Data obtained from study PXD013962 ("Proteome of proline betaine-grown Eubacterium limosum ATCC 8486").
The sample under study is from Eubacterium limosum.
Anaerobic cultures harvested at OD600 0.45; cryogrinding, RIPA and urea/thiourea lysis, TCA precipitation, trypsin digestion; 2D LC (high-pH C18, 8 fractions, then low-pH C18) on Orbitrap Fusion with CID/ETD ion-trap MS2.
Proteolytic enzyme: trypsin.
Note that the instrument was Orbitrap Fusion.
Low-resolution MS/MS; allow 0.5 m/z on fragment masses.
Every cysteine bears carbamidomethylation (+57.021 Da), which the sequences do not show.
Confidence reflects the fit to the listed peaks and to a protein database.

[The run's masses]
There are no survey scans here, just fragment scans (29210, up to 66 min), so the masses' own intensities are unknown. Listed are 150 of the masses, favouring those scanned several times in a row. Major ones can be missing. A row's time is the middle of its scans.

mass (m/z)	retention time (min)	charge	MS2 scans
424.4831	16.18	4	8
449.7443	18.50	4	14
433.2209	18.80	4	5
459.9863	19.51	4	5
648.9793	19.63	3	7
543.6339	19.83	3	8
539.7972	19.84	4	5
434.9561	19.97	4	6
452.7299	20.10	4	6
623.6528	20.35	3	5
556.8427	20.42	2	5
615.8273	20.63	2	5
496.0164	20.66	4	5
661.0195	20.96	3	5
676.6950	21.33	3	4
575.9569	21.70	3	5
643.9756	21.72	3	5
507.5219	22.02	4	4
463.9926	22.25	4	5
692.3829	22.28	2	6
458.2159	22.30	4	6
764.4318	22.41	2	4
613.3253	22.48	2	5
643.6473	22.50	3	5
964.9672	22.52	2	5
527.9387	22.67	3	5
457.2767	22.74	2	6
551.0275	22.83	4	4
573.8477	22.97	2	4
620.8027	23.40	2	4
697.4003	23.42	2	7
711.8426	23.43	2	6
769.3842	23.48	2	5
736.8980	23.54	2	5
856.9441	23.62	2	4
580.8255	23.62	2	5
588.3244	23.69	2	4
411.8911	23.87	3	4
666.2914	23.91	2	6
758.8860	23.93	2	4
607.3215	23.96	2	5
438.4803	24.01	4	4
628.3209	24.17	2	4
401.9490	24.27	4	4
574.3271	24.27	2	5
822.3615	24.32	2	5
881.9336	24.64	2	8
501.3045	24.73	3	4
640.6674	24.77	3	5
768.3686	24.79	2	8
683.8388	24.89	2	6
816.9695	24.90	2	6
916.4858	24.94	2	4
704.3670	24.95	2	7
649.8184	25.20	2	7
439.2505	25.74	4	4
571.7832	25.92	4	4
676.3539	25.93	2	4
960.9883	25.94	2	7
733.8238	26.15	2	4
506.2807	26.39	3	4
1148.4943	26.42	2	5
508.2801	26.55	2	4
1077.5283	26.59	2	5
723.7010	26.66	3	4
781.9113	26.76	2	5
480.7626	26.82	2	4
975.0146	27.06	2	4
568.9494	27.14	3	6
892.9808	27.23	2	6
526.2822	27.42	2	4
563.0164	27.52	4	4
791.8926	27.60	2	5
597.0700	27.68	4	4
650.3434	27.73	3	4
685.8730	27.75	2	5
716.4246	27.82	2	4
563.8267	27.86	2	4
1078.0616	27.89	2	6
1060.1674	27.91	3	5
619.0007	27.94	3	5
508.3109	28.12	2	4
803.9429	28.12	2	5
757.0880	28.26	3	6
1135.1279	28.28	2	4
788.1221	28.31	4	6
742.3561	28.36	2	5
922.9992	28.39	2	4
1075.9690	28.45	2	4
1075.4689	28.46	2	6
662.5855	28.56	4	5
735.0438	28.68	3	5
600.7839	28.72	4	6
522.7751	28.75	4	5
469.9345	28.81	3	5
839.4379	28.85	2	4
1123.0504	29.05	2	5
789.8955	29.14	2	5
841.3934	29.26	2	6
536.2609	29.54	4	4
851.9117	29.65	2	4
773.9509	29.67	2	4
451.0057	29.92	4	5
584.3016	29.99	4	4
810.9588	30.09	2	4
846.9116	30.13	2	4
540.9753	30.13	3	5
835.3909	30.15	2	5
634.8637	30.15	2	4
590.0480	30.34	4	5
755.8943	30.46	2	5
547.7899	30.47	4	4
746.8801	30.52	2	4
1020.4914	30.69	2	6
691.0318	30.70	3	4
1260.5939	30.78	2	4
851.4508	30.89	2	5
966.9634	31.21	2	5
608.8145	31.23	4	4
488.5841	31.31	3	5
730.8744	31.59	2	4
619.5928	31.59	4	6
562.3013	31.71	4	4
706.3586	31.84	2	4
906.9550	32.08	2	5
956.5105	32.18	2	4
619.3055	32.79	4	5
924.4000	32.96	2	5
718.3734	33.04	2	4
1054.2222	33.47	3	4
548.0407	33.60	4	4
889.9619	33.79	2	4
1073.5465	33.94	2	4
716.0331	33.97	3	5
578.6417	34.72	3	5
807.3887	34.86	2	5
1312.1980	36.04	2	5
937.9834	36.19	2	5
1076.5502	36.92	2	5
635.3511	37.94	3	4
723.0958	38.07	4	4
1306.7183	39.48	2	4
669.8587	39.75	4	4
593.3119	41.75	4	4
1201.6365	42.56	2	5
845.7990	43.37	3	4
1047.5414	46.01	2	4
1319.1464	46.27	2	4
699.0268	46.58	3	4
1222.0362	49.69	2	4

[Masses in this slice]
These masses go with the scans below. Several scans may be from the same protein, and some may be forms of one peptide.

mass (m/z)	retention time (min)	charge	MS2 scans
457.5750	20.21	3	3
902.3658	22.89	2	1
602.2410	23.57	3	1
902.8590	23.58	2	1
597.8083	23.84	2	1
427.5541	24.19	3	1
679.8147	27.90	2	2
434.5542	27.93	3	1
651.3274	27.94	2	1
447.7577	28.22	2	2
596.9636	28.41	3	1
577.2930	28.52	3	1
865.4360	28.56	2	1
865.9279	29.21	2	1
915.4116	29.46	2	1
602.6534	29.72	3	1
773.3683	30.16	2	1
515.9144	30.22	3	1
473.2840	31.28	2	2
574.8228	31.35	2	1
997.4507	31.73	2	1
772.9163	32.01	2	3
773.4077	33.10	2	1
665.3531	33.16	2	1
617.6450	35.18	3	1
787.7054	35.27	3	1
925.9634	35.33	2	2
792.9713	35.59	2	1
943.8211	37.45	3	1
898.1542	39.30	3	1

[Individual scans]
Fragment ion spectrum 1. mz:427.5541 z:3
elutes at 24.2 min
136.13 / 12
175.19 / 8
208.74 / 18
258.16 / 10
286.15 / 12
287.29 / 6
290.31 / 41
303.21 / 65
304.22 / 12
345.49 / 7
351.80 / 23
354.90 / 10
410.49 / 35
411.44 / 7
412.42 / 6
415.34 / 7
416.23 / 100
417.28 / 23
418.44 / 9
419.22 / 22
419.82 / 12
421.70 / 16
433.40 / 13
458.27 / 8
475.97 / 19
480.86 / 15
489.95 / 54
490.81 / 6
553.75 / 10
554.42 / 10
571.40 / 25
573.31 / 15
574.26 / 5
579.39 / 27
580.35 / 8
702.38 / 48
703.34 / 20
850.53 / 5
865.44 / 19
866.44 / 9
Fragment matches: y1 +R = 175.19 | y2 +Q = 303.21 | y3 +L = 416.23 | y3++ = 208.74 | y4 +Y = 579.39 | y4++ = 290.31 | y5++ +E = 354.90 | b4 = 458.27 | b5 +D = 573.31 | b6 +E = 702.38 | b6++ = 351.80 | b7 +Y = 865.44 | b7++ = 433.40 | b8++ +L = 489.95 | b9++ +Q = 553.75 | y2-NH3 = 286.15 | b8-H2O++ = 480.86 | precursor-H2O+++ = 421.70 | immonium Y = 136.13 | y3 13C = 417.28 | b5 13C = 574.26 | y4 13C = 580.35 | b6 13C = 703.34 | b7 13C = 866.44
Sequence: KSELDEYLQR
P(correct): 99%
Protein: Threonine--tRNA ligase (thrS, A0AAC9QX79)

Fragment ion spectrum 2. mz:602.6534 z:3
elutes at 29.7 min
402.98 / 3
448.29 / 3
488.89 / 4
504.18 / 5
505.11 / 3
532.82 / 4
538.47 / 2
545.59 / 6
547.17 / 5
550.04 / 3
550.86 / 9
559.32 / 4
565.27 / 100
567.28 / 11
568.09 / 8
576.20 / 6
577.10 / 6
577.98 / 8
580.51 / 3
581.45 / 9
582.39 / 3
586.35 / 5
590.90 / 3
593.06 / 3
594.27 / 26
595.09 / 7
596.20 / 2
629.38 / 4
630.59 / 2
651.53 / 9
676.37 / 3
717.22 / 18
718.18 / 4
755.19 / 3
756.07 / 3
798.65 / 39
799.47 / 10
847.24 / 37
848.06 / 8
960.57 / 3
Fragment matches: y4 = 448.29 | y5 +V = 547.17 | y6 +E = 676.37 | y9++ +GDK = 488.89 | y12++ +LVI = 651.53 | y14++ +YM = 798.65 | y15++ +P = 847.24 | y15+++ = 565.27 | y13++ or b6 = 717.22
Sequence: IPYMLVIGDKEVESGR
P(correct): 99%
Protein: Threonine--tRNA ligase (thrS, A0AAC9QX79)

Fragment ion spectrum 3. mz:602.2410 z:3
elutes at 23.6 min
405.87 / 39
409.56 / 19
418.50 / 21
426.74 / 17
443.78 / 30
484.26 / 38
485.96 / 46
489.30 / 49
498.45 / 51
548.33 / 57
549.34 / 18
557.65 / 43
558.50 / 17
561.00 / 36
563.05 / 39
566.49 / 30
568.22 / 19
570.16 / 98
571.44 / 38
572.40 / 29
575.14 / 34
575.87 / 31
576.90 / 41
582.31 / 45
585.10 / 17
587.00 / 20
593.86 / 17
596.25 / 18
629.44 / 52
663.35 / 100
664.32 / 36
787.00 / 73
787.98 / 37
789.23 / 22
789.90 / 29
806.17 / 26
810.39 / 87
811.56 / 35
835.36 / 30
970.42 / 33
Fragment matches: y6 = 548.33 | y7 +N[Deamidated] = 663.35 | y8 +F = 810.39 | y8++ = 405.87 | y9 +C = 970.42 | y9++ = 485.96 | y14++ = 787.00 | b5 = 587.00 | b7 +TF = 835.36 | b7++ = 418.50 | b8++ +C = 498.45 | b10++ +FN[Deamidated] = 629.44 | precursor-H2O+++ = 596.25 | y6 13C = 549.34 | y7 13C = 664.32 | y8 13C = 811.56
Sequence: TMGHCTFCFN[Deamidated]GGDTAK
P(correct): 90%
Protein: PTS glucitol/sorbitol transporter subunit IIA (B2M23_04060, A0A0U2MC79)

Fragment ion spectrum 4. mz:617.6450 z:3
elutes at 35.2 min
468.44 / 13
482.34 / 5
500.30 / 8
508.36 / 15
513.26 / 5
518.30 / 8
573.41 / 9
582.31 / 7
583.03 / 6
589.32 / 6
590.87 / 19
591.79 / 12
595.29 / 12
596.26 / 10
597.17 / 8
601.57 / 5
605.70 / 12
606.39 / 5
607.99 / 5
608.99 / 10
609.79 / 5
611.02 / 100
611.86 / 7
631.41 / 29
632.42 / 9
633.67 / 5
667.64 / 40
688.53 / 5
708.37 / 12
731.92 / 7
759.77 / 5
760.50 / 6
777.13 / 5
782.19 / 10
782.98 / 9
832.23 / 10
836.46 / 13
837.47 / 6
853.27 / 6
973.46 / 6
Fragment matches: y6 = 708.37 | y7 +Q = 836.46 | y8++ +V = 468.44 | y10++ +PM = 582.31 | y11++ +G = 611.02 | y12++ +I = 667.64 | y13++ +E = 731.92 | y15++ +VT = 832.23 | b5 = 518.30 | b6 +I = 631.41 | b7 +G = 688.53 | b10++ +PMV = 508.36 | y10-H2O++ = 573.41 | b5-H2O = 500.30 | b6 13C = 632.42 | y7 13C = 837.47
Sequence: STVTEIGPMVQDFIGEK
P(correct): 99%
Protein: PTS glucitol/sorbitol transporter subunit IIA (B2M23_04060, A0A0U2MC79)

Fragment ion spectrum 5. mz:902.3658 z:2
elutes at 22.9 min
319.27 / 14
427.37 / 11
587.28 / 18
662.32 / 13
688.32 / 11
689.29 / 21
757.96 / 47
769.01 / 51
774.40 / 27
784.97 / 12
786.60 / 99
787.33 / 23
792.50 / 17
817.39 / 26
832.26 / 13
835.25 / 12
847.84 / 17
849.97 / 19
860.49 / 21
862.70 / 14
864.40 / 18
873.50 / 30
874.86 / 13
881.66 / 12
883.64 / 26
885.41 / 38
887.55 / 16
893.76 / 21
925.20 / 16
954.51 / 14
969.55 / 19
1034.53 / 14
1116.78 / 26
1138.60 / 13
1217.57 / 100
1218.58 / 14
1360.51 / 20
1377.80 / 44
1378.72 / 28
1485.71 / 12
Relative to scan 3, the neutral mass is about 0.98 Da lighter. The peaks in common include that scan's b5, b7 and y14++.
Fragment matches: y3 +TAK = 319.27 | y7 = 662.32 | y9 +CF = 969.55 | y10 +F = 1116.78 | y11 +T = 1217.57 | y12 +C = 1377.80 | y12++ = 689.29 | y13++ +H = 757.96 | y14++ +G = 786.60 | b4 = 427.37 | b5 +C = 587.28 | b6 +T = 688.32 | b7 +F = 835.25 | b13 = 1485.71 | y8-NH3 = 792.50 | b7-H2O = 817.39 | precursor-H2O++ = 893.76 | y11 13C = 1218.58 | y12 13C = 1378.72
Sequence: TMGHCTFCFNGGDTAK
P(correct): 99%
Protein: PTS glucitol/sorbitol transporter subunit IIA (B2M23_04060, A0A0U2MC79)

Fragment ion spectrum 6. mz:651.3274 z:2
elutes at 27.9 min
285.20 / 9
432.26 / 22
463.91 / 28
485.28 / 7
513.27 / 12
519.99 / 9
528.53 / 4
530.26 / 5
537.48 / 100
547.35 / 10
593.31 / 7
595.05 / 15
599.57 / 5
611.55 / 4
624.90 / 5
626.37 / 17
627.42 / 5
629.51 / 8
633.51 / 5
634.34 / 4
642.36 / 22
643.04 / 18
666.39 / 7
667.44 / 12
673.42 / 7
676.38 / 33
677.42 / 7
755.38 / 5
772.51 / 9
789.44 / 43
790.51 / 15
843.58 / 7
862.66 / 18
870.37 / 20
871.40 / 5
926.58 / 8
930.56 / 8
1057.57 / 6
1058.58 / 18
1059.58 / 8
Fragment matches: y4 = 432.26 | y5 +D = 547.35 | y6 +E = 676.38 | y7 +L = 789.44 | y8 +H = 926.58 | y8++ = 463.91 | y9++ +F = 537.48 | y10++ +D = 595.05 | b4 = 513.27 | b5 +L = 626.37 | b6 +E = 755.38 | b7 +D = 870.37 | y5-NH3 = 530.26 | a4 = 485.28 | precursor-H2O++ = 642.36 | b5 13C = 627.42 | y6 13C = 677.42 | y7 13C = 790.51 | b7 13C = 871.40
Sequence: IDFHLEDSIGR
P(correct): 99%
Protein: Threonine--tRNA ligase (thrS, A0AAC9QX79)

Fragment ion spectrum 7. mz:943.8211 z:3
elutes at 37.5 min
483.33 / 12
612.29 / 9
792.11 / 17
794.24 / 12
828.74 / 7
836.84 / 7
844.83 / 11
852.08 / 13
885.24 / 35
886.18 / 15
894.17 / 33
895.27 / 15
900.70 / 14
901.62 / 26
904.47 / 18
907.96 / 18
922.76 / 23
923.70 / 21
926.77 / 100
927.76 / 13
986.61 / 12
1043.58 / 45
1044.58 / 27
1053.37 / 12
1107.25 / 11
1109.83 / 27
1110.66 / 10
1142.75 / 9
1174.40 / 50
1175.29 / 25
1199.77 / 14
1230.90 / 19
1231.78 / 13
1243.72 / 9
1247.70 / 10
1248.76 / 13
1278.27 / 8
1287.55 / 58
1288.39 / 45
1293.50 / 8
Fragment matches: y4 = 483.33 | y5 +E = 612.29 | y8 +CTI = 986.61 | y9 +G = 1043.58 | y10 +V = 1142.75 | y11 +T = 1243.72 | y14++ +PEI = 792.11 | b12 = 1247.70 | b15++ +PEI = 794.24 | b16++ +T = 844.83 | b17++ +V = 894.17 | b18++ +G = 922.76 | b20++ +CT = 1053.37 | b21++ +I = 1109.83 | b22++ +E = 1174.40 | b23++ +I = 1230.90 | b24++ +I = 1287.55 | b25+++ +H = 904.47 | b24-H2O++ = 1278.27 | y9 13C = 1044.58
Sequence: IPGHIELLGEGMPEITVGCTIEIIHT
P(correct): 90%
Protein: PTS glucitol/sorbitol transporter subunit IIA (B2M23_04060, A0A0U2MC79)

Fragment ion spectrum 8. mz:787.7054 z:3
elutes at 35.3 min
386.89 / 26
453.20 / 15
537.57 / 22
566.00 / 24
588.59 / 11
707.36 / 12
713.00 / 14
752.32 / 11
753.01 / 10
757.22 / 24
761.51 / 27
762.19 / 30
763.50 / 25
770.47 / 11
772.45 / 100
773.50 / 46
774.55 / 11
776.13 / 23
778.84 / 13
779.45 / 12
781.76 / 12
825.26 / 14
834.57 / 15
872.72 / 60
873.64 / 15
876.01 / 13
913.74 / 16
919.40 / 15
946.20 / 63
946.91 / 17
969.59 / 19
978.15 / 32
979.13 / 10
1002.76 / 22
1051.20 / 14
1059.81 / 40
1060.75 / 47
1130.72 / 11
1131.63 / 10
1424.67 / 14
Fragment matches: y6 = 772.45 | y6++ = 386.89 | y7 +F = 919.40 | y9++ +PG = 537.57 | y10 +G = 1130.72 | y10++ = 566.00 | y13++ +HEE = 763.50 | y15++ +SM = 872.72 | y16++ +F = 946.20 | y17++ +L = 1002.76 | b4-H2O = 453.20 | b13-H2O = 1424.67 | b13-H2O++ = 713.00 | b18++ or y18++ = 1059.81 | precursor-H2O+++ = 781.76 | y6 13C = 773.50
Sequence: ELDLFSMHEEGPGFPFFHPK
P(correct): 90%
Protein: Threonine--tRNA ligase (thrS, A0AAC9QX79)

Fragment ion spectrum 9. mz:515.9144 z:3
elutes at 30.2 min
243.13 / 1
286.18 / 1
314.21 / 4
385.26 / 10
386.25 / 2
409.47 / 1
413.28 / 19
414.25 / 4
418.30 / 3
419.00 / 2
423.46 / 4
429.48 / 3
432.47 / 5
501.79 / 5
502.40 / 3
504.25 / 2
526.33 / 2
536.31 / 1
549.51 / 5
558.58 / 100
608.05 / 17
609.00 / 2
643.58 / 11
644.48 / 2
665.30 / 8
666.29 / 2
Fragment matches: y5 = 665.30 | y8++ +HSI = 501.79 | y9++ +L = 558.58 | y10++ +V = 608.05 | y11++ +A = 643.58 | b3-H2O = 314.21 | b4-H2O = 413.28 | b4-H2O 13C = 414.25 | y5 13C = 666.29
Sequence: EMAVLHSIEEMEK
P(correct): 99%
Protein: PTS glucitol/sorbitol transporter subunit IIA (B2M23_04060, A0A0U2MC79)

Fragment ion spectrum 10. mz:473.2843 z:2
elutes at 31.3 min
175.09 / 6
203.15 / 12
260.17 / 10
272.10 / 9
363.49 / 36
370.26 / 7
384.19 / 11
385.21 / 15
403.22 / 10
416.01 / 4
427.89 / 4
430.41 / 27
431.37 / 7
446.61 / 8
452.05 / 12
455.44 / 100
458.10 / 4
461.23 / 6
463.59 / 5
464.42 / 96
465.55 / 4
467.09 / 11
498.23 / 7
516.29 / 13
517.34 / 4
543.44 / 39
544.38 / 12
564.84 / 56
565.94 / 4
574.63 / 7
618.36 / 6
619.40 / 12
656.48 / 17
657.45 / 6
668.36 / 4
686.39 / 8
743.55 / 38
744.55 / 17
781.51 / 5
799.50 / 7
Fragment matches: y2 +IK = 260.17 | y4 +GI = 430.41 | y5 +L = 543.44 | y6 +I = 656.48 | y7 +S = 743.55 | y8++ +S = 416.01 | b2 +DS = 203.15 | b4 +SI = 403.22 | b5 +L = 516.29 | b7 +GI = 686.39 | b8 +I = 799.50 | y7-H2O++ = 363.49 | b3-H2O = 272.10 | b4-H2O = 385.21 | b5-H2O = 498.23 | b7-H2O = 668.36 | b8-H2O = 781.51 | a2 = 175.09 | precursor-H2O++ = 464.42 | y4 13C = 431.37 | b5 13C = 517.34 | y5 13C = 544.38 | y6 13C = 657.45 | y7 13C = 744.55
Sequence: DSSILGIIK
P(correct): 99%
Protein: UDP-glucose 6-dehydrogenase (B2M23_07255, A0AAC9QTH5)

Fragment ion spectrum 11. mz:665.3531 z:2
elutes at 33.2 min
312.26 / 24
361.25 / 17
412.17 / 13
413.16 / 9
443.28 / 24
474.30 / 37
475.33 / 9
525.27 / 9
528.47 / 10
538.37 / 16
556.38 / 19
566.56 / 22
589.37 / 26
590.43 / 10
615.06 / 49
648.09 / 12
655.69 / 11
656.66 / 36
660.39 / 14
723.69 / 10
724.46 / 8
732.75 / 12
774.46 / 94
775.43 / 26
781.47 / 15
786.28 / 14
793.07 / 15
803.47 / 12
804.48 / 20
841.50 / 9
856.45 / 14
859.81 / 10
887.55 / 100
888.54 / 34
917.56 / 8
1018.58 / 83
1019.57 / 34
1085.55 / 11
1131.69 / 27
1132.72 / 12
Fragment matches: y2 +WR = 361.25 | y3 +L = 474.30 | y4 +D = 589.37 | y5 +A = 660.39 | y6 +N = 774.46 | y7 +L = 887.55 | y8 +M = 1018.58 | y9 +I = 1131.69 | y9++ = 566.56 | y10++ +P = 615.06 | b3 +TPI = 312.26 | b4 +M = 443.28 | b5 +L = 556.38 | b8 +NAD = 856.45 | b5-H2O = 538.37 | precursor-H2O++ = 656.66 | y3 13C = 475.33 | y4 13C = 590.43 | y6 13C = 775.43 | y7 13C = 888.54 | y8 13C = 1019.57 | y9 13C = 1132.72
Sequence: TPIMLNADLWR
P(correct): 99%
Protein: Threonine--tRNA ligase (thrS, A0AAC9QX79)

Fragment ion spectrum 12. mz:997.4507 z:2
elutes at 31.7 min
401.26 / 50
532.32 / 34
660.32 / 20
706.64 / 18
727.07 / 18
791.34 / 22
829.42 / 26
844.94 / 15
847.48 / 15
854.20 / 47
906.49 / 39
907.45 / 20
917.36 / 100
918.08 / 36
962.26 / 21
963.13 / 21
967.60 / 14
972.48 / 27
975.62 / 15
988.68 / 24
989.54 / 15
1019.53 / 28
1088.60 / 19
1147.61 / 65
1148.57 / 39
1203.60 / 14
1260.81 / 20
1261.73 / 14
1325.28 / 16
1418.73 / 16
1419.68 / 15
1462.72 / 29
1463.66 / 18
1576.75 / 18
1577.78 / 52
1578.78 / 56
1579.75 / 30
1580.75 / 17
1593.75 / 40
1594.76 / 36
Fragment matches: y3 +PER = 401.26 | y4 +M = 532.32 | y5 +Q = 660.32 | y6 +M = 791.34 | y7 +D = 906.49 | y8 +L = 1019.53 | y9 +Q = 1147.61 | y10 +I = 1260.81 | y12 +GT = 1418.73 | y13 +C = 1578.78 | y14++ +Q = 854.20 | b7 = 847.48 | b8 +Q = 975.62 | b9 +L = 1088.60 | b10 +D = 1203.60 | b12 +MQ = 1462.72 | b13 +M = 1593.75 | y14-H2O++ = 844.94 | b7-H2O = 829.42 | b13-NH3 = 1576.75 | precursor-H2O++ = 988.68 | y7 13C = 907.45 | y9 13C = 1148.57 | y10 13C = 1261.73 | y12 13C = 1419.68 | b12 13C = 1463.66 | y13 13C = 1579.75 | b13 13C = 1594.76
Sequence: TWQCGTIQLDMQMPER
P(correct): 99%
Protein: Threonine--tRNA ligase (thrS, A0AAC9QX79)

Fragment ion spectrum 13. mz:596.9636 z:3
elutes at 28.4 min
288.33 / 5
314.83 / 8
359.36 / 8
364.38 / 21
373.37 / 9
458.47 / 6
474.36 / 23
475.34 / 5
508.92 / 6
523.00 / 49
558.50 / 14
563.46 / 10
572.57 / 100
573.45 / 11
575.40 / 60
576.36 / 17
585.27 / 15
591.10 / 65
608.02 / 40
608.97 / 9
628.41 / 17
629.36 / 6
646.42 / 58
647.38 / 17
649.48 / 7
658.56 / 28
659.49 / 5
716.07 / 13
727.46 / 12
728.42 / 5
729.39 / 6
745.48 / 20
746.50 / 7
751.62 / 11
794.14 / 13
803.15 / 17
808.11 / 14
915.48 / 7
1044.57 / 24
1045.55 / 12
Fragment matches: y3 +ALR = 359.36 | y4 +D = 474.36 | y5 +T = 575.40 | y6 +A = 646.42 | y7 +V = 745.48 | y7++ = 373.37 | y14++ = 803.15 | b7 = 729.39 | b8 +W = 915.48 | b8++ = 458.47 | b9 +E = 1044.57 | b9++ = 523.00 | b10++ +V = 572.57 | b11++ +A = 608.02 | b12++ +T = 658.56 | b13++ +D = 716.07 | b14++ +A = 751.62 | b15++ +L = 808.11 | y6-H2O = 628.41 | y7-H2O = 727.46 | y14-H2O++ = 794.14 | b10-H2O++ = 563.46 | b12-H2O++ = 649.48 | precursor-H2O+++ = 591.10 | y4 13C = 475.34 | y5 13C = 576.36 | y6 13C = 647.38 | y7 13C = 746.50 | b9 13C = 1045.55
Sequence: AIGKDEDWEVATDALR
P(correct): 99%
Protein: Threonine--tRNA ligase (thrS, A0AAC9QX79)

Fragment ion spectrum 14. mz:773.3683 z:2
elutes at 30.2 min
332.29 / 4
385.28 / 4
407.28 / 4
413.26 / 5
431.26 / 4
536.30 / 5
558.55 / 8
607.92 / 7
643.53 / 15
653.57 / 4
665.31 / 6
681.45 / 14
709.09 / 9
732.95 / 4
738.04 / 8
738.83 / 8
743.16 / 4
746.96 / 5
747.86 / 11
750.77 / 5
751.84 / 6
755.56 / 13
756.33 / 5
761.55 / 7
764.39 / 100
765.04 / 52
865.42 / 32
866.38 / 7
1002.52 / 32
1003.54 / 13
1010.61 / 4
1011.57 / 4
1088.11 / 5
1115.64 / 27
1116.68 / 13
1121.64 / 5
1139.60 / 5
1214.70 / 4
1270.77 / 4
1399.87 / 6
Same neutral mass as scan 9, in a different charge state and at about the same time. Shared peaks include that scan's y5, y9++, y10++ and y11++.
Fragment matches: y3 +MEK = 407.28 | y4 +E = 536.30 | y5 +E = 665.31 | y7 +SI = 865.42 | y8 +H = 1002.52 | y9 +L = 1115.64 | y9++ = 558.55 | y10 +V = 1214.70 | y10++ = 607.92 | y11++ +A = 643.53 | y12++ +M = 709.09 | b3 +EMA = 332.29 | b4 +V = 431.26 | b6 +LH = 681.45 | b9 +SIE = 1010.61 | b10 +E = 1139.60 | b11 +M = 1270.77 | b4-H2O = 413.26 | b10-H2O = 1121.64 | precursor-H2O++ = 764.39 | y7 13C = 866.38 | y8 13C = 1003.54 | y9 13C = 1116.68
Sequence: EMAVLHSIEEMEK
P(correct): 99%
Protein: PTS glucitol/sorbitol transporter subunit IIA (B2M23_04060, A0A0U2MC79)

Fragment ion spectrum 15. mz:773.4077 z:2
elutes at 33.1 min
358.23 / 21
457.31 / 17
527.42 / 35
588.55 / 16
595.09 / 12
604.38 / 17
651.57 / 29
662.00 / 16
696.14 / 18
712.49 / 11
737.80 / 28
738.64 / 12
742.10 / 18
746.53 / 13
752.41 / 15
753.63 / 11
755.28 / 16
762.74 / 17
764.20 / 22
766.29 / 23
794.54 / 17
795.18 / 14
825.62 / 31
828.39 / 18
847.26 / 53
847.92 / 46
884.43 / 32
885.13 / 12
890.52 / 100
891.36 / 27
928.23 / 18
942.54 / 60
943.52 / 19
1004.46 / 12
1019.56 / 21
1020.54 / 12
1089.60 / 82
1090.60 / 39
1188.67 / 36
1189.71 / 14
Fragment matches: y5 = 527.42 | y8 +DN[Deamidated]A = 828.39 | y9 +N = 942.54 | y10 +F = 1089.60 | y11 +V = 1188.67 | y11++ = 595.09 | y12++ +I = 651.57 | b3 +MII = 358.23 | b4 +V = 457.31 | b5 +F = 604.38 | b9 = 1019.56 | y9 13C = 943.52 | b9 13C = 1020.54 | y10 13C = 1090.60 | y11 13C = 1189.71
Sequence: MIIVFNDN[Deamidated]APAALR
P(correct): 50%
Close rivals: MIIVFN[Deamidated]DNAPAALR (30%); other (20%)
Localization is not certain.
Protein: PTS glucitol/sorbitol transporter subunit IIA (B2M23_04060, A0A0U2MC79), if the peptide is right

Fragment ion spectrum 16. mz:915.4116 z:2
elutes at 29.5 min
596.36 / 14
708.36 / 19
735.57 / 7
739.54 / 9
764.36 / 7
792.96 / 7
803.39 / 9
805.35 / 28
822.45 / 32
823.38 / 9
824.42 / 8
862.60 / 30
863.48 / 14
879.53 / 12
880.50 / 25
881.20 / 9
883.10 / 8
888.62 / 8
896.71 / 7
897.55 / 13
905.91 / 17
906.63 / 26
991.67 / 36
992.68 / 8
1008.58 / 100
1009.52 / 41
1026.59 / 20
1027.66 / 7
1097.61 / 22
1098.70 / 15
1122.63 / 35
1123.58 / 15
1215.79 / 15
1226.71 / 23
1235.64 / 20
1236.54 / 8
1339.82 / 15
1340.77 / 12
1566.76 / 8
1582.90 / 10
Fragment matches: y7 = 739.54 | y10 +PGD = 1008.58 | y11 +N = 1122.63 | y12 +L = 1235.64 | y14++ +YQ = 764.36 | b6 = 708.36 | b7 +N = 822.45 | b7-NH3 = 805.35 | precursor-H2O++ = 906.63 | b7 13C = 823.38 | y10 13C = 1009.52 | y11 13C = 1123.58 | y12 13C = 1236.54
Sequence: GMDYQLNPGDGAFYGPK
P(correct): 90%
Protein: Threonine--tRNA ligase (thrS, A0AAC9QX79)

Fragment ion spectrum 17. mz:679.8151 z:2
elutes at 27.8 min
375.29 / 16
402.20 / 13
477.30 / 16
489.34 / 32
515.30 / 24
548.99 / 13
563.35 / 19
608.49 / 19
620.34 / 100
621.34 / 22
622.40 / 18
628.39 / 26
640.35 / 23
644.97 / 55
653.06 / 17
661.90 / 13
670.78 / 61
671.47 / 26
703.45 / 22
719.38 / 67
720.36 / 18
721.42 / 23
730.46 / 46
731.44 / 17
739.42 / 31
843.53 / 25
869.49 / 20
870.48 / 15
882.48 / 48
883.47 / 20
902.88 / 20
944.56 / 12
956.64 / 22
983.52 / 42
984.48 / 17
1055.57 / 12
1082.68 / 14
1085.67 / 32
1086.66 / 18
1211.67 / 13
Fragment matches: y5 = 563.35 | y6 +G = 620.34 | y7 +V = 719.38 | y8 +Y = 882.48 | y9 +T = 983.52 | y10++ +L = 548.99 | y11 +D = 1211.67 | b4 = 477.30 | b5 +Y = 640.35 | b6 +V = 739.42 | b10 = 1055.57 | b6-H2O = 721.42 | precursor-H2O++ = 670.78 | y6 13C = 621.34 | y7 13C = 720.36 | y9 13C = 984.48
Sequence: FDLTYVGSDGER
P(correct): 99%
Protein: Threonine--tRNA ligase (thrS, A0AAC9QX79)

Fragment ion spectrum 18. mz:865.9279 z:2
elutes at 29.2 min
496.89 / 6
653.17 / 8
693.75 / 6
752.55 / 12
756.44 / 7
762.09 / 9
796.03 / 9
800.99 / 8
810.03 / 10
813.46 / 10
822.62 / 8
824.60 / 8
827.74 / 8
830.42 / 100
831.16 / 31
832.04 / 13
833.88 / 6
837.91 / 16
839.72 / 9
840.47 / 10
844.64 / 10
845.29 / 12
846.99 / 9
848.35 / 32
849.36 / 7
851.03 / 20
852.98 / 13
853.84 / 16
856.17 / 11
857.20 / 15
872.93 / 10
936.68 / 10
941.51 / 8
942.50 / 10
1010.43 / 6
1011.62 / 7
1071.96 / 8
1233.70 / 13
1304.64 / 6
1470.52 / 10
Fragment matches: y7 = 756.44 | y8 +W = 942.50 | y11 +GAY = 1233.70 | y12 +A = 1304.64 | y12++ = 653.17 | precursor-H2O++ = 857.20
Sequence: LLSLAGAYWHGDAN[Deamidated]NK
P(correct): 55%
Close rivals: LLSLAGAYWHGDANN[Deamidated]K (20%); other (25%)
Localization is not certain.
Protein: Threonine--tRNA ligase (thrS, A0AAC9QX79), if the peptide is right

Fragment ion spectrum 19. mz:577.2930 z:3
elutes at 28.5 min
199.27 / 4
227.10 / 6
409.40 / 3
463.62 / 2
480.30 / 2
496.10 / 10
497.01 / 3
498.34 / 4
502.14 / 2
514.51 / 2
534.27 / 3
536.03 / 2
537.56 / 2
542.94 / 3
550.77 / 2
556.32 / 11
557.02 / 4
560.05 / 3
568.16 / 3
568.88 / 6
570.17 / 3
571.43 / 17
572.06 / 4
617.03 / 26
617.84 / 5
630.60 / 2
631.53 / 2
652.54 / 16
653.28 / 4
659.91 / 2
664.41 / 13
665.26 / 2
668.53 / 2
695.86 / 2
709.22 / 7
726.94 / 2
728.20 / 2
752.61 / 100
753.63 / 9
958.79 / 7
Fragment matches: y11++ = 617.03 | y12++ +A = 652.54 | y14++ +SL = 752.61 | b2 +LL = 227.10 | b5 +SLA = 498.34 | b10++ = 557.02 | y14-H2O+++ = 496.10 | b5-H2O = 480.30 | a2 = 199.27 | precursor-H2O+++ = 571.43
Sequence: LLSLAGAYWHGDANNK
P(correct): 90%
Protein: Threonine--tRNA ligase (thrS, A0AAC9QX79)

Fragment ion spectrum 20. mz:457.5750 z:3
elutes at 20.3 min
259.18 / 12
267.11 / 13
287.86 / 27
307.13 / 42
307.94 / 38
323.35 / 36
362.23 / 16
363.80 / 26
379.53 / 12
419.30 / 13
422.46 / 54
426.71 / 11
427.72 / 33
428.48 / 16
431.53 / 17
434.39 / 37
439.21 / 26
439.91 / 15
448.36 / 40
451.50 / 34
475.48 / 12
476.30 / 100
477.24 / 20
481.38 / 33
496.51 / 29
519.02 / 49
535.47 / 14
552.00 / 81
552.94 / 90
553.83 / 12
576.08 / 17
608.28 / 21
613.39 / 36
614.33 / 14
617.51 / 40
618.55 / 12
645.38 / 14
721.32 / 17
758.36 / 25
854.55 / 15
Fragment matches: y3 +LMR = 419.30 | y4 +G = 476.30 | y5 +H = 613.39 | y6++ +L = 363.80 | y8 +GA = 854.55 | y8++ = 427.72 | y9++ +H = 496.51 | y10++ +L = 552.94 | y11++ +E = 617.51 | b2 +HE = 267.11 | b4++ +LH = 259.18 | b5++ +G = 287.86 | b6 +A = 645.38 | b6++ = 323.35 | b7 +L = 758.36 | b8++ +H = 448.36 | b3-H2O = 362.23 | b8-H2O++ = 439.21 | precursor-H2O+++ = 451.50 | y4 13C = 477.24 | y5 13C = 614.33
Sequence: HELHGALHGLMR
P(correct): 99%
Protein: Threonine--tRNA ligase (thrS, A0AAC9QX79)

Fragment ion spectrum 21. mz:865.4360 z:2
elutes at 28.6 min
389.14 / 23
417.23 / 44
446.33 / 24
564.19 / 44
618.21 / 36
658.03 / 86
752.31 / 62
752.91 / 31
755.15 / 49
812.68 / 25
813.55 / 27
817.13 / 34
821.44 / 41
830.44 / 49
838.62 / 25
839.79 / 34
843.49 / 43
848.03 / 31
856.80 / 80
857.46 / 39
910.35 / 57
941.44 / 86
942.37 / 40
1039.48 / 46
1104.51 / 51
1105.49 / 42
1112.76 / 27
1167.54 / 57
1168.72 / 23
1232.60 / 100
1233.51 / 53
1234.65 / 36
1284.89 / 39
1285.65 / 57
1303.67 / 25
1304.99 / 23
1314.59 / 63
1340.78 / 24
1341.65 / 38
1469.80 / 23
Fragment matches: y4 = 446.33 | y6 +GD = 618.21 | y7 +H = 755.15 | y8 +W = 941.44 | y9 +Y = 1104.51 | y11 +GA = 1232.60 | y12 +A = 1303.67 | y14++ +SL = 752.31 | b10 = 1112.76 | b14 = 1469.80 | precursor-H2O++ = 856.80 | y8 13C = 942.37 | y9 13C = 1105.49 | y11 13C = 1233.51
Sequence: LLSLAGAYWHGDANNK
P(correct): 99%
Protein: Threonine--tRNA ligase (thrS, A0AAC9QX79)

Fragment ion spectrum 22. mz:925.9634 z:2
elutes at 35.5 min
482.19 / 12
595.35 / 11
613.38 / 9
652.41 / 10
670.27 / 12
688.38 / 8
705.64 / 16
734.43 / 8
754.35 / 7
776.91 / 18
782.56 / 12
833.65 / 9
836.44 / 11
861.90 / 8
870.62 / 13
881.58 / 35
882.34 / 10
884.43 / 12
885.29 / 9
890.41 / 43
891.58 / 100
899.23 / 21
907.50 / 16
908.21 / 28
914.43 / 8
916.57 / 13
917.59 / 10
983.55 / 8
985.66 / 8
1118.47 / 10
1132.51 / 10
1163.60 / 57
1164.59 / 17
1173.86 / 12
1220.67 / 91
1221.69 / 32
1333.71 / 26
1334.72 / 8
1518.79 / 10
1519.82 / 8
Fragment matches: y7 = 836.44 | y10 +PMV = 1163.60 | y11 +G = 1220.67 | y12 +I = 1333.71 | y14++ +TE = 782.56 | b7 = 688.38 | b9 +PM = 916.57 | b14 = 1518.79 | b6-H2O = 613.38 | b7-H2O = 670.27 | y10 13C = 1164.59 | y11 13C = 1221.69 | y12 13C = 1334.72 | b14 13C = 1519.82
Sequence: STVTEIGPMVQDFIGEK
P(correct): 99%
Protein: PTS glucitol/sorbitol transporter subunit IIA (B2M23_04060, A0A0U2MC79)

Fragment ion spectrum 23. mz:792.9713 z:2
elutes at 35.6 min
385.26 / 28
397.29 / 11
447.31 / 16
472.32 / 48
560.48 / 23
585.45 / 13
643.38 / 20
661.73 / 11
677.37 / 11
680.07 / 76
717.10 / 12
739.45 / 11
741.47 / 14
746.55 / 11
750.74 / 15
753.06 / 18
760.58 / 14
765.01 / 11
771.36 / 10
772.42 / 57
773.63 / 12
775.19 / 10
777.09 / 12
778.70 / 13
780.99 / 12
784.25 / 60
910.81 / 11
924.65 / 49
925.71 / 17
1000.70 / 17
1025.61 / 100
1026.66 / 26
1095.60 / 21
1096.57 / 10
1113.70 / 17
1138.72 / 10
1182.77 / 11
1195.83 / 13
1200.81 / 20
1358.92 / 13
Fragment matches: y3 +PLR = 385.26 | y4 +S = 472.32 | y5 +L = 585.45 | y8 +EPI = 924.65 | y9 +T = 1025.61 | y10 +L = 1138.72 | y11 +G = 1195.83 | y12 +Y = 1358.92 | y12++ = 680.07 | b4 = 447.31 | b5 +L = 560.48 | b9 = 1000.70 | b10 +L = 1113.70 | b11 +S = 1200.81 | b6-H2O = 643.38 | b7-H2O = 772.42 | b11-H2O = 1182.77 | precursor-H2O++ = 784.25 | y8 13C = 925.71 | y9 13C = 1026.66
Sequence: LIYGLTEPILSPLR
P(correct): 99%
Protein: YggT family protein (B2M23_09965, A0AAC9QU99)

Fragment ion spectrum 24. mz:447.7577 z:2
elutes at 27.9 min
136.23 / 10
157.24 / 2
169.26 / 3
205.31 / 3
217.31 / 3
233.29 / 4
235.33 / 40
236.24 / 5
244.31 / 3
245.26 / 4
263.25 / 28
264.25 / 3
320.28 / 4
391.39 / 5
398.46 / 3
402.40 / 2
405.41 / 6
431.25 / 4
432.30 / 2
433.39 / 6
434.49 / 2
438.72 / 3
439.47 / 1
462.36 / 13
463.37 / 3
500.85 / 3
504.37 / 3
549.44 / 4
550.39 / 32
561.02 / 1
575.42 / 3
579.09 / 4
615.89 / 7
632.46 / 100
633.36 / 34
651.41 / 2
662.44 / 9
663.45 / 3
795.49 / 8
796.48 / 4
Fragment matches: y2 +PK = 244.31 | y3 +F = 391.39 | y4 +A = 462.36 | y5 +I = 575.42 | y6 +G = 632.46 | y7 +Y = 795.49 | y7++ = 398.46 | b2 +VY = 263.25 | b3 +G = 320.28 | b4 +I = 433.39 | b5 +A = 504.37 | b6 +F = 651.41 | b2-H2O = 245.26 | a2 = 235.33 | a4 = 405.41 | immonium Y = 136.23 | b4 13C = 434.49 | y4 13C = 463.37 | y6 13C = 633.36 | y7 13C = 796.48
Sequence: VYGIAFPK
P(correct): 99%
Protein: Threonine--tRNA ligase (thrS, A0AAC9QX79)

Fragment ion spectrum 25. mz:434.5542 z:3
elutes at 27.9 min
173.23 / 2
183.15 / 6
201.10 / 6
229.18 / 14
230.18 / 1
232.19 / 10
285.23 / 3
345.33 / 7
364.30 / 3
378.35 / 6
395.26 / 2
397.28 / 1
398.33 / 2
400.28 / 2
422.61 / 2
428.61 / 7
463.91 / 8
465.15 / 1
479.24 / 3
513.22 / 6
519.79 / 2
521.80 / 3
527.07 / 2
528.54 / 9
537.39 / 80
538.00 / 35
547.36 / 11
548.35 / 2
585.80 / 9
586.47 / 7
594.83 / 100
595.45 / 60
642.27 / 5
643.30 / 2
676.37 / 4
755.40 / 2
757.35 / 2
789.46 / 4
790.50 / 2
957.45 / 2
Same neutral mass as scan 6, at another charge and at about the same time. Recurring here: that scan's b4, b6, y5, y6, y7, y8++, y9++ and y10++.
Fragment matches: y2 +GR = 232.19 | y3 +I = 345.33 | y5 +DS = 547.36 | y6 +E = 676.37 | y7 +L = 789.46 | y7++ = 395.26 | y8++ +H = 463.91 | y9++ +F = 537.39 | y10++ +D = 594.83 | b2 +ID = 229.18 | b4 +FH = 513.22 | b6 +LE = 755.40 | b6++ = 378.35 | b8 +DS = 957.45 | b8++ = 479.24 | y9-H2O++ = 528.54 | y10-H2O++ = 585.80 | a2 = 201.10 | precursor-H2O+++ = 428.61 | y5 13C = 548.35 | y7 13C = 790.50
Sequence: IDFHLEDSIGR
P(correct): 99%
Protein: Threonine--tRNA ligase (thrS, A0AAC9QX79)

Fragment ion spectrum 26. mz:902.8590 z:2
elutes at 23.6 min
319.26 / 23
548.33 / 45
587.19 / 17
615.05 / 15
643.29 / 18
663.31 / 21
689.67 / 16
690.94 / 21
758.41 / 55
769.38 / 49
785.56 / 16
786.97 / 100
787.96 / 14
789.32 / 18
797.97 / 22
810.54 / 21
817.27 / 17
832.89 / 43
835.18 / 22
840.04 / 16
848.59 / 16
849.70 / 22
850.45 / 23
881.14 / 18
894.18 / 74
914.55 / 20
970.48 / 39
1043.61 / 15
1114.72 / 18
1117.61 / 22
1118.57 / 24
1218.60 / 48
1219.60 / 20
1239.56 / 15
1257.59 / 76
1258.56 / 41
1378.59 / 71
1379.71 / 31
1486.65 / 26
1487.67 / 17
Same neutral mass as scan 3, in a different charge state and at about the same time. The peaks in common include scan 3's b5, b7, y6, y7, y8, y9 and y14++.
Fragment matches: y3 +TAK = 319.26 | y6 +GGD = 548.33 | y7 +N[Deamidated] = 663.31 | y8 +F = 810.54 | y9 +C = 970.48 | y10 +F = 1117.61 | y11 +T = 1218.60 | y12 +C = 1378.59 | y13++ +H = 758.41 | y14++ +G = 786.97 | b5 = 587.19 | b7 +TF = 835.18 | b10 +CFN[Deamidated] = 1257.59 | b13 +GGD = 1486.65 | b7-H2O = 817.27 | b10-H2O = 1239.56 | precursor-H2O++ = 894.18 | y11 13C = 1219.60 | b10 13C = 1258.56 | y12 13C = 1379.71 | b13 13C = 1487.67
Sequence: TMGHCTFCFN[Deamidated]GGDTAK
P(correct): 99%
Protein: PTS glucitol/sorbitol transporter subunit IIA (B2M23_04060, A0A0U2MC79)

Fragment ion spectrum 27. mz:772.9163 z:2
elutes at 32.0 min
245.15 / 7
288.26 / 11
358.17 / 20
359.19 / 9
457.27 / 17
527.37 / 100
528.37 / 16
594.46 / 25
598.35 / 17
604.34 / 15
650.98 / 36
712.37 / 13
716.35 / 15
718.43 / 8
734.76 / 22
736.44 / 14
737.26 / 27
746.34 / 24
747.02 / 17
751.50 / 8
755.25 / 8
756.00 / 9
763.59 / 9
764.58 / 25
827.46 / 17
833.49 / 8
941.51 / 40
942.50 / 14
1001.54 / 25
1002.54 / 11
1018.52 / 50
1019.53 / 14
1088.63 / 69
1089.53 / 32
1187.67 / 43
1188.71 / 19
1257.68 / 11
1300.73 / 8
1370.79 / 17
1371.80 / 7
Fragment matches: y2 +LR = 288.26 | y5 +PAA = 527.37 | y6 +A = 598.35 | y7 +N = 712.37 | y8 +D = 827.46 | y9 +N = 941.51 | y10 +F = 1088.63 | y11 +V = 1187.67 | y11++ = 594.46 | y12 +I = 1300.73 | y12++ = 650.98 | b2 +MI = 245.15 | b3 +I = 358.17 | b4 +V = 457.27 | b5 +F = 604.34 | b6 +N = 718.43 | b7 +D = 833.49 | b9 +NA = 1018.52 | b12 +PAA = 1257.68 | b13 +L = 1370.79 | b9-NH3 = 1001.54 | y5 13C = 528.37 | y9 13C = 942.50 | b9-NH3 13C = 1002.54 | b9 13C = 1019.53 | y10 13C = 1089.53 | y11 13C = 1188.71 | b13 13C = 1371.80
Sequence: MIIVFNDNAPAALR
P(correct): 99%
Protein: PTS glucitol/sorbitol transporter subunit IIA (B2M23_04060, A0A0U2MC79)

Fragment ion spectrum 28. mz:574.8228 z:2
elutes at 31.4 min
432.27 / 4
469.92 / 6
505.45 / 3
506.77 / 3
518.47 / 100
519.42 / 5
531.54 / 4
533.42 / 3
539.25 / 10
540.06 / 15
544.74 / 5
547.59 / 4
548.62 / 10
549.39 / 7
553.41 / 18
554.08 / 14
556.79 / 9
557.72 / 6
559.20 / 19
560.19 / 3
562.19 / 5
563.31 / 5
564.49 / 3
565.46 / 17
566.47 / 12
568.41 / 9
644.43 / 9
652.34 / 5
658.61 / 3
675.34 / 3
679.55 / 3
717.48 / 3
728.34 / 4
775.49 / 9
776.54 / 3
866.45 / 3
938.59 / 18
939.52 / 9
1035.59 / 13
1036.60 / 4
Fragment matches: y4 = 432.27 | y5 +V = 531.54 | y6 +L = 644.43 | y7 +M = 775.49 | y8 +Y = 938.59 | y8++ = 469.92 | y9 +P = 1035.59 | y9++ = 518.47 | b4 = 505.45 | b6 +LV = 717.48 | y7 13C = 776.54 | y8 13C = 939.52 | y9 13C = 1036.60
Sequence: IPYMLVIGDK
P(correct): 99%
Protein: Threonine--tRNA ligase (thrS, A0AAC9QX79)

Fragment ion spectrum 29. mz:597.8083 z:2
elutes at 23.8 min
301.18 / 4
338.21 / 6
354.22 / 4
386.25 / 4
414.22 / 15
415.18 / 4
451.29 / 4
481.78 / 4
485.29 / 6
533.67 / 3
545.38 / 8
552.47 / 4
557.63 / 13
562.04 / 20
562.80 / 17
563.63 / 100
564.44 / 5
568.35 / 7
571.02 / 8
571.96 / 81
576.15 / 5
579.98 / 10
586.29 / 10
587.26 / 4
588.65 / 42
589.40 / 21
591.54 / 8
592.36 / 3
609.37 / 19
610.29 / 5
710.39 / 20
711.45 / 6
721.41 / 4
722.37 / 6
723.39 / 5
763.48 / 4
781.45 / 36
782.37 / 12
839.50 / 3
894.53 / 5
Fragment matches: y2 +YR = 338.21 | y3 +I = 451.29 | y4 +T = 552.47 | y5 +G = 609.37 | y6 +T = 710.39 | y7 +A = 781.45 | y8 +I = 894.53 | b4 = 301.18 | b5 +I = 414.22 | b6 +A = 485.29 | b7 +T = 586.29 | y7-H2O = 763.48 | b7-H2O = 568.35 | b10-H2O = 839.50 | a5 = 386.25 | precursor-H2O++ = 588.65 | b5 13C = 415.18 | b7 13C = 587.26 | y5 13C = 610.29 | y6 13C = 711.45 | y7 13C = 782.37
Sequence: GAGDIATGTIYR
P(correct): 99%
Protein: Molybdenum hydroxylase (B2M23_18810, A0AAC9QX86)

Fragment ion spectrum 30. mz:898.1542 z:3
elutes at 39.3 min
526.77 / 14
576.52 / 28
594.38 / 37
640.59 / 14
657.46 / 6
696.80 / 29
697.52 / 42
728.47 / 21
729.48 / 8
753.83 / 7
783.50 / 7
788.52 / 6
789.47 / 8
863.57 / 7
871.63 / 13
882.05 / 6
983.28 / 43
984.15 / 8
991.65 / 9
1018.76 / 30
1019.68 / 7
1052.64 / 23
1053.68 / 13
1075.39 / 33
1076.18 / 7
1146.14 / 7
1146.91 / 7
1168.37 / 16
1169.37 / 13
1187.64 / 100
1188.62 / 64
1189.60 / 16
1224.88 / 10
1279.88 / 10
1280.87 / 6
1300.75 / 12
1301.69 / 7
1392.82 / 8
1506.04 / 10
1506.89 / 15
Fragment matches: y7 = 789.47 | y9 +SD = 991.65 | y11 +PV = 1187.64 | y11++ = 594.38 | y12 +I = 1300.75 | y18++ = 983.28 | y19++ +A = 1018.76 | y20++ +L = 1075.39 | y21++ +W = 1168.37 | y22++ +L = 1224.88 | b5 = 657.46 | b6 +A = 728.47 | b9 +PVQ = 1052.64 | b10++ +V = 576.52 | b11 +Q = 1279.88 | b11++ = 640.59 | b12 +L = 1392.82 | b12++ = 696.80 | b13 +I = 1506.04 | b13++ = 753.83 | b6 13C = 729.48 | b9 13C = 1053.68 | y11 13C = 1188.62 | b11 13C = 1280.87 | y12 13C = 1301.69
Sequence: FPLWLAPVQVQLIPVSDAHDAFTK
P(correct): 90%
Protein: Threonine--tRNA ligase (thrS, A0AAC9QX79)

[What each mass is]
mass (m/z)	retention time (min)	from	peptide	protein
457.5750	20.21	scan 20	HELHGALHGLMR	thrS
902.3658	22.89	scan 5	TMGHCTFCFNGGDTAK	PTS glucitol/sorbitol transporter subunit IIA (A0A0U2MC79)
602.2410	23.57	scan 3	TMGHCTFCFN[Deamidated]GGDTAK	PTS glucitol/sorbitol transporter subunit IIA (A0A0U2MC79)
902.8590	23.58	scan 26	TMGHCTFCFN[Deamidated]GGDTAK	PTS glucitol/sorbitol transporter subunit IIA (A0A0U2MC79)
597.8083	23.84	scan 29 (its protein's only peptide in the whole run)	GAGDIATGTIYR	Molybdenum hydroxylase (A0AAC9QX86) (rests on one peptide)
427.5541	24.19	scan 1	KSELDEYLQR	thrS
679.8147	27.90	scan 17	FDLTYVGSDGER	thrS
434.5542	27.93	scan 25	IDFHLEDSIGR	thrS
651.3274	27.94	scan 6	IDFHLEDSIGR	thrS
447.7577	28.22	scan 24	VYGIAFPK	thrS
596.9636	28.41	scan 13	AIGKDEDWEVATDALR	thrS
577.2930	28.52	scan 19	LLSLAGAYWHGDANNK	thrS
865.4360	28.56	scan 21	LLSLAGAYWHGDANNK	thrS
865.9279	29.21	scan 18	LLSLAGAYWHGDAN[Deamidated]NK (uncertain)	thrS, if the peptide is right
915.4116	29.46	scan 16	GMDYQLNPGDGAFYGPK	thrS
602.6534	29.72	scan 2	IPYMLVIGDKEVESGR	thrS
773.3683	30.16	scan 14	EMAVLHSIEEMEK	PTS glucitol/sorbitol transporter subunit IIA (A0A0U2MC79)
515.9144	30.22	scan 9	EMAVLHSIEEMEK	PTS glucitol/sorbitol transporter subunit IIA (A0A0U2MC79)
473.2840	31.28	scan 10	DSSILGIIK	UDP-glucose 6-dehydrogenase (A0AAC9QTH5)
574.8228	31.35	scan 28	IPYMLVIGDK	thrS
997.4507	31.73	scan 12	TWQCGTIQLDMQMPER	thrS
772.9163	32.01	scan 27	MIIVFNDNAPAALR	PTS glucitol/sorbitol transporter subunit IIA (A0A0U2MC79)
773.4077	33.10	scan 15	MIIVFNDN[Deamidated]APAALR (only a guess)	PTS glucitol/sorbitol transporter subunit IIA (A0A0U2MC79), if the peptide is right
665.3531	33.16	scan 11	TPIMLNADLWR	thrS
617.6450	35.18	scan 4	STVTEIGPMVQDFIGEK	PTS glucitol/sorbitol transporter subunit IIA (A0A0U2MC79)
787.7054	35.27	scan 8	ELDLFSMHEEGPGFPFFHPK	thrS
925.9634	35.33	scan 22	STVTEIGPMVQDFIGEK	PTS glucitol/sorbitol transporter subunit IIA (A0A0U2MC79)
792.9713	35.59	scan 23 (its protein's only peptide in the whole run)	LIYGLTEPILSPLR	YggT family protein (A0AAC9QU99) (rests on one peptide)
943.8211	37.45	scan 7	IPGHIELLGEGMPEITVGCTIEIIHT	PTS glucitol/sorbitol transporter subunit IIA (A0A0U2MC79)
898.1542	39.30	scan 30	FPLWLAPVQVQLIPVSDAHDAFTK	thrS

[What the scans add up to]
- Scans 1, 2, 6, 8, 11, 12, 13, 16, 17, 19, 20, 21, 24, 25, 28 and 30: 14 peptides of Threonine--tRNA ligase (thrS, A0AAC9QX79). These scans cover residues 196-211, 216-233, 248-267, 293-303, 362-373, 424-439, 446-501, 530-553 and 587-602 of its 637 residues. Scan 18 may belong here too.
- Scans 3, 4, 5, 7, 9, 14, 22, 26 and 27: 5 peptides of PTS glucitol/sorbitol transporter subunit IIA (B2M23_04060, A0A0U2MC79). These scans cover residues 5-48 and 78-119 of its 119 residues. Scan 15 may belong here too.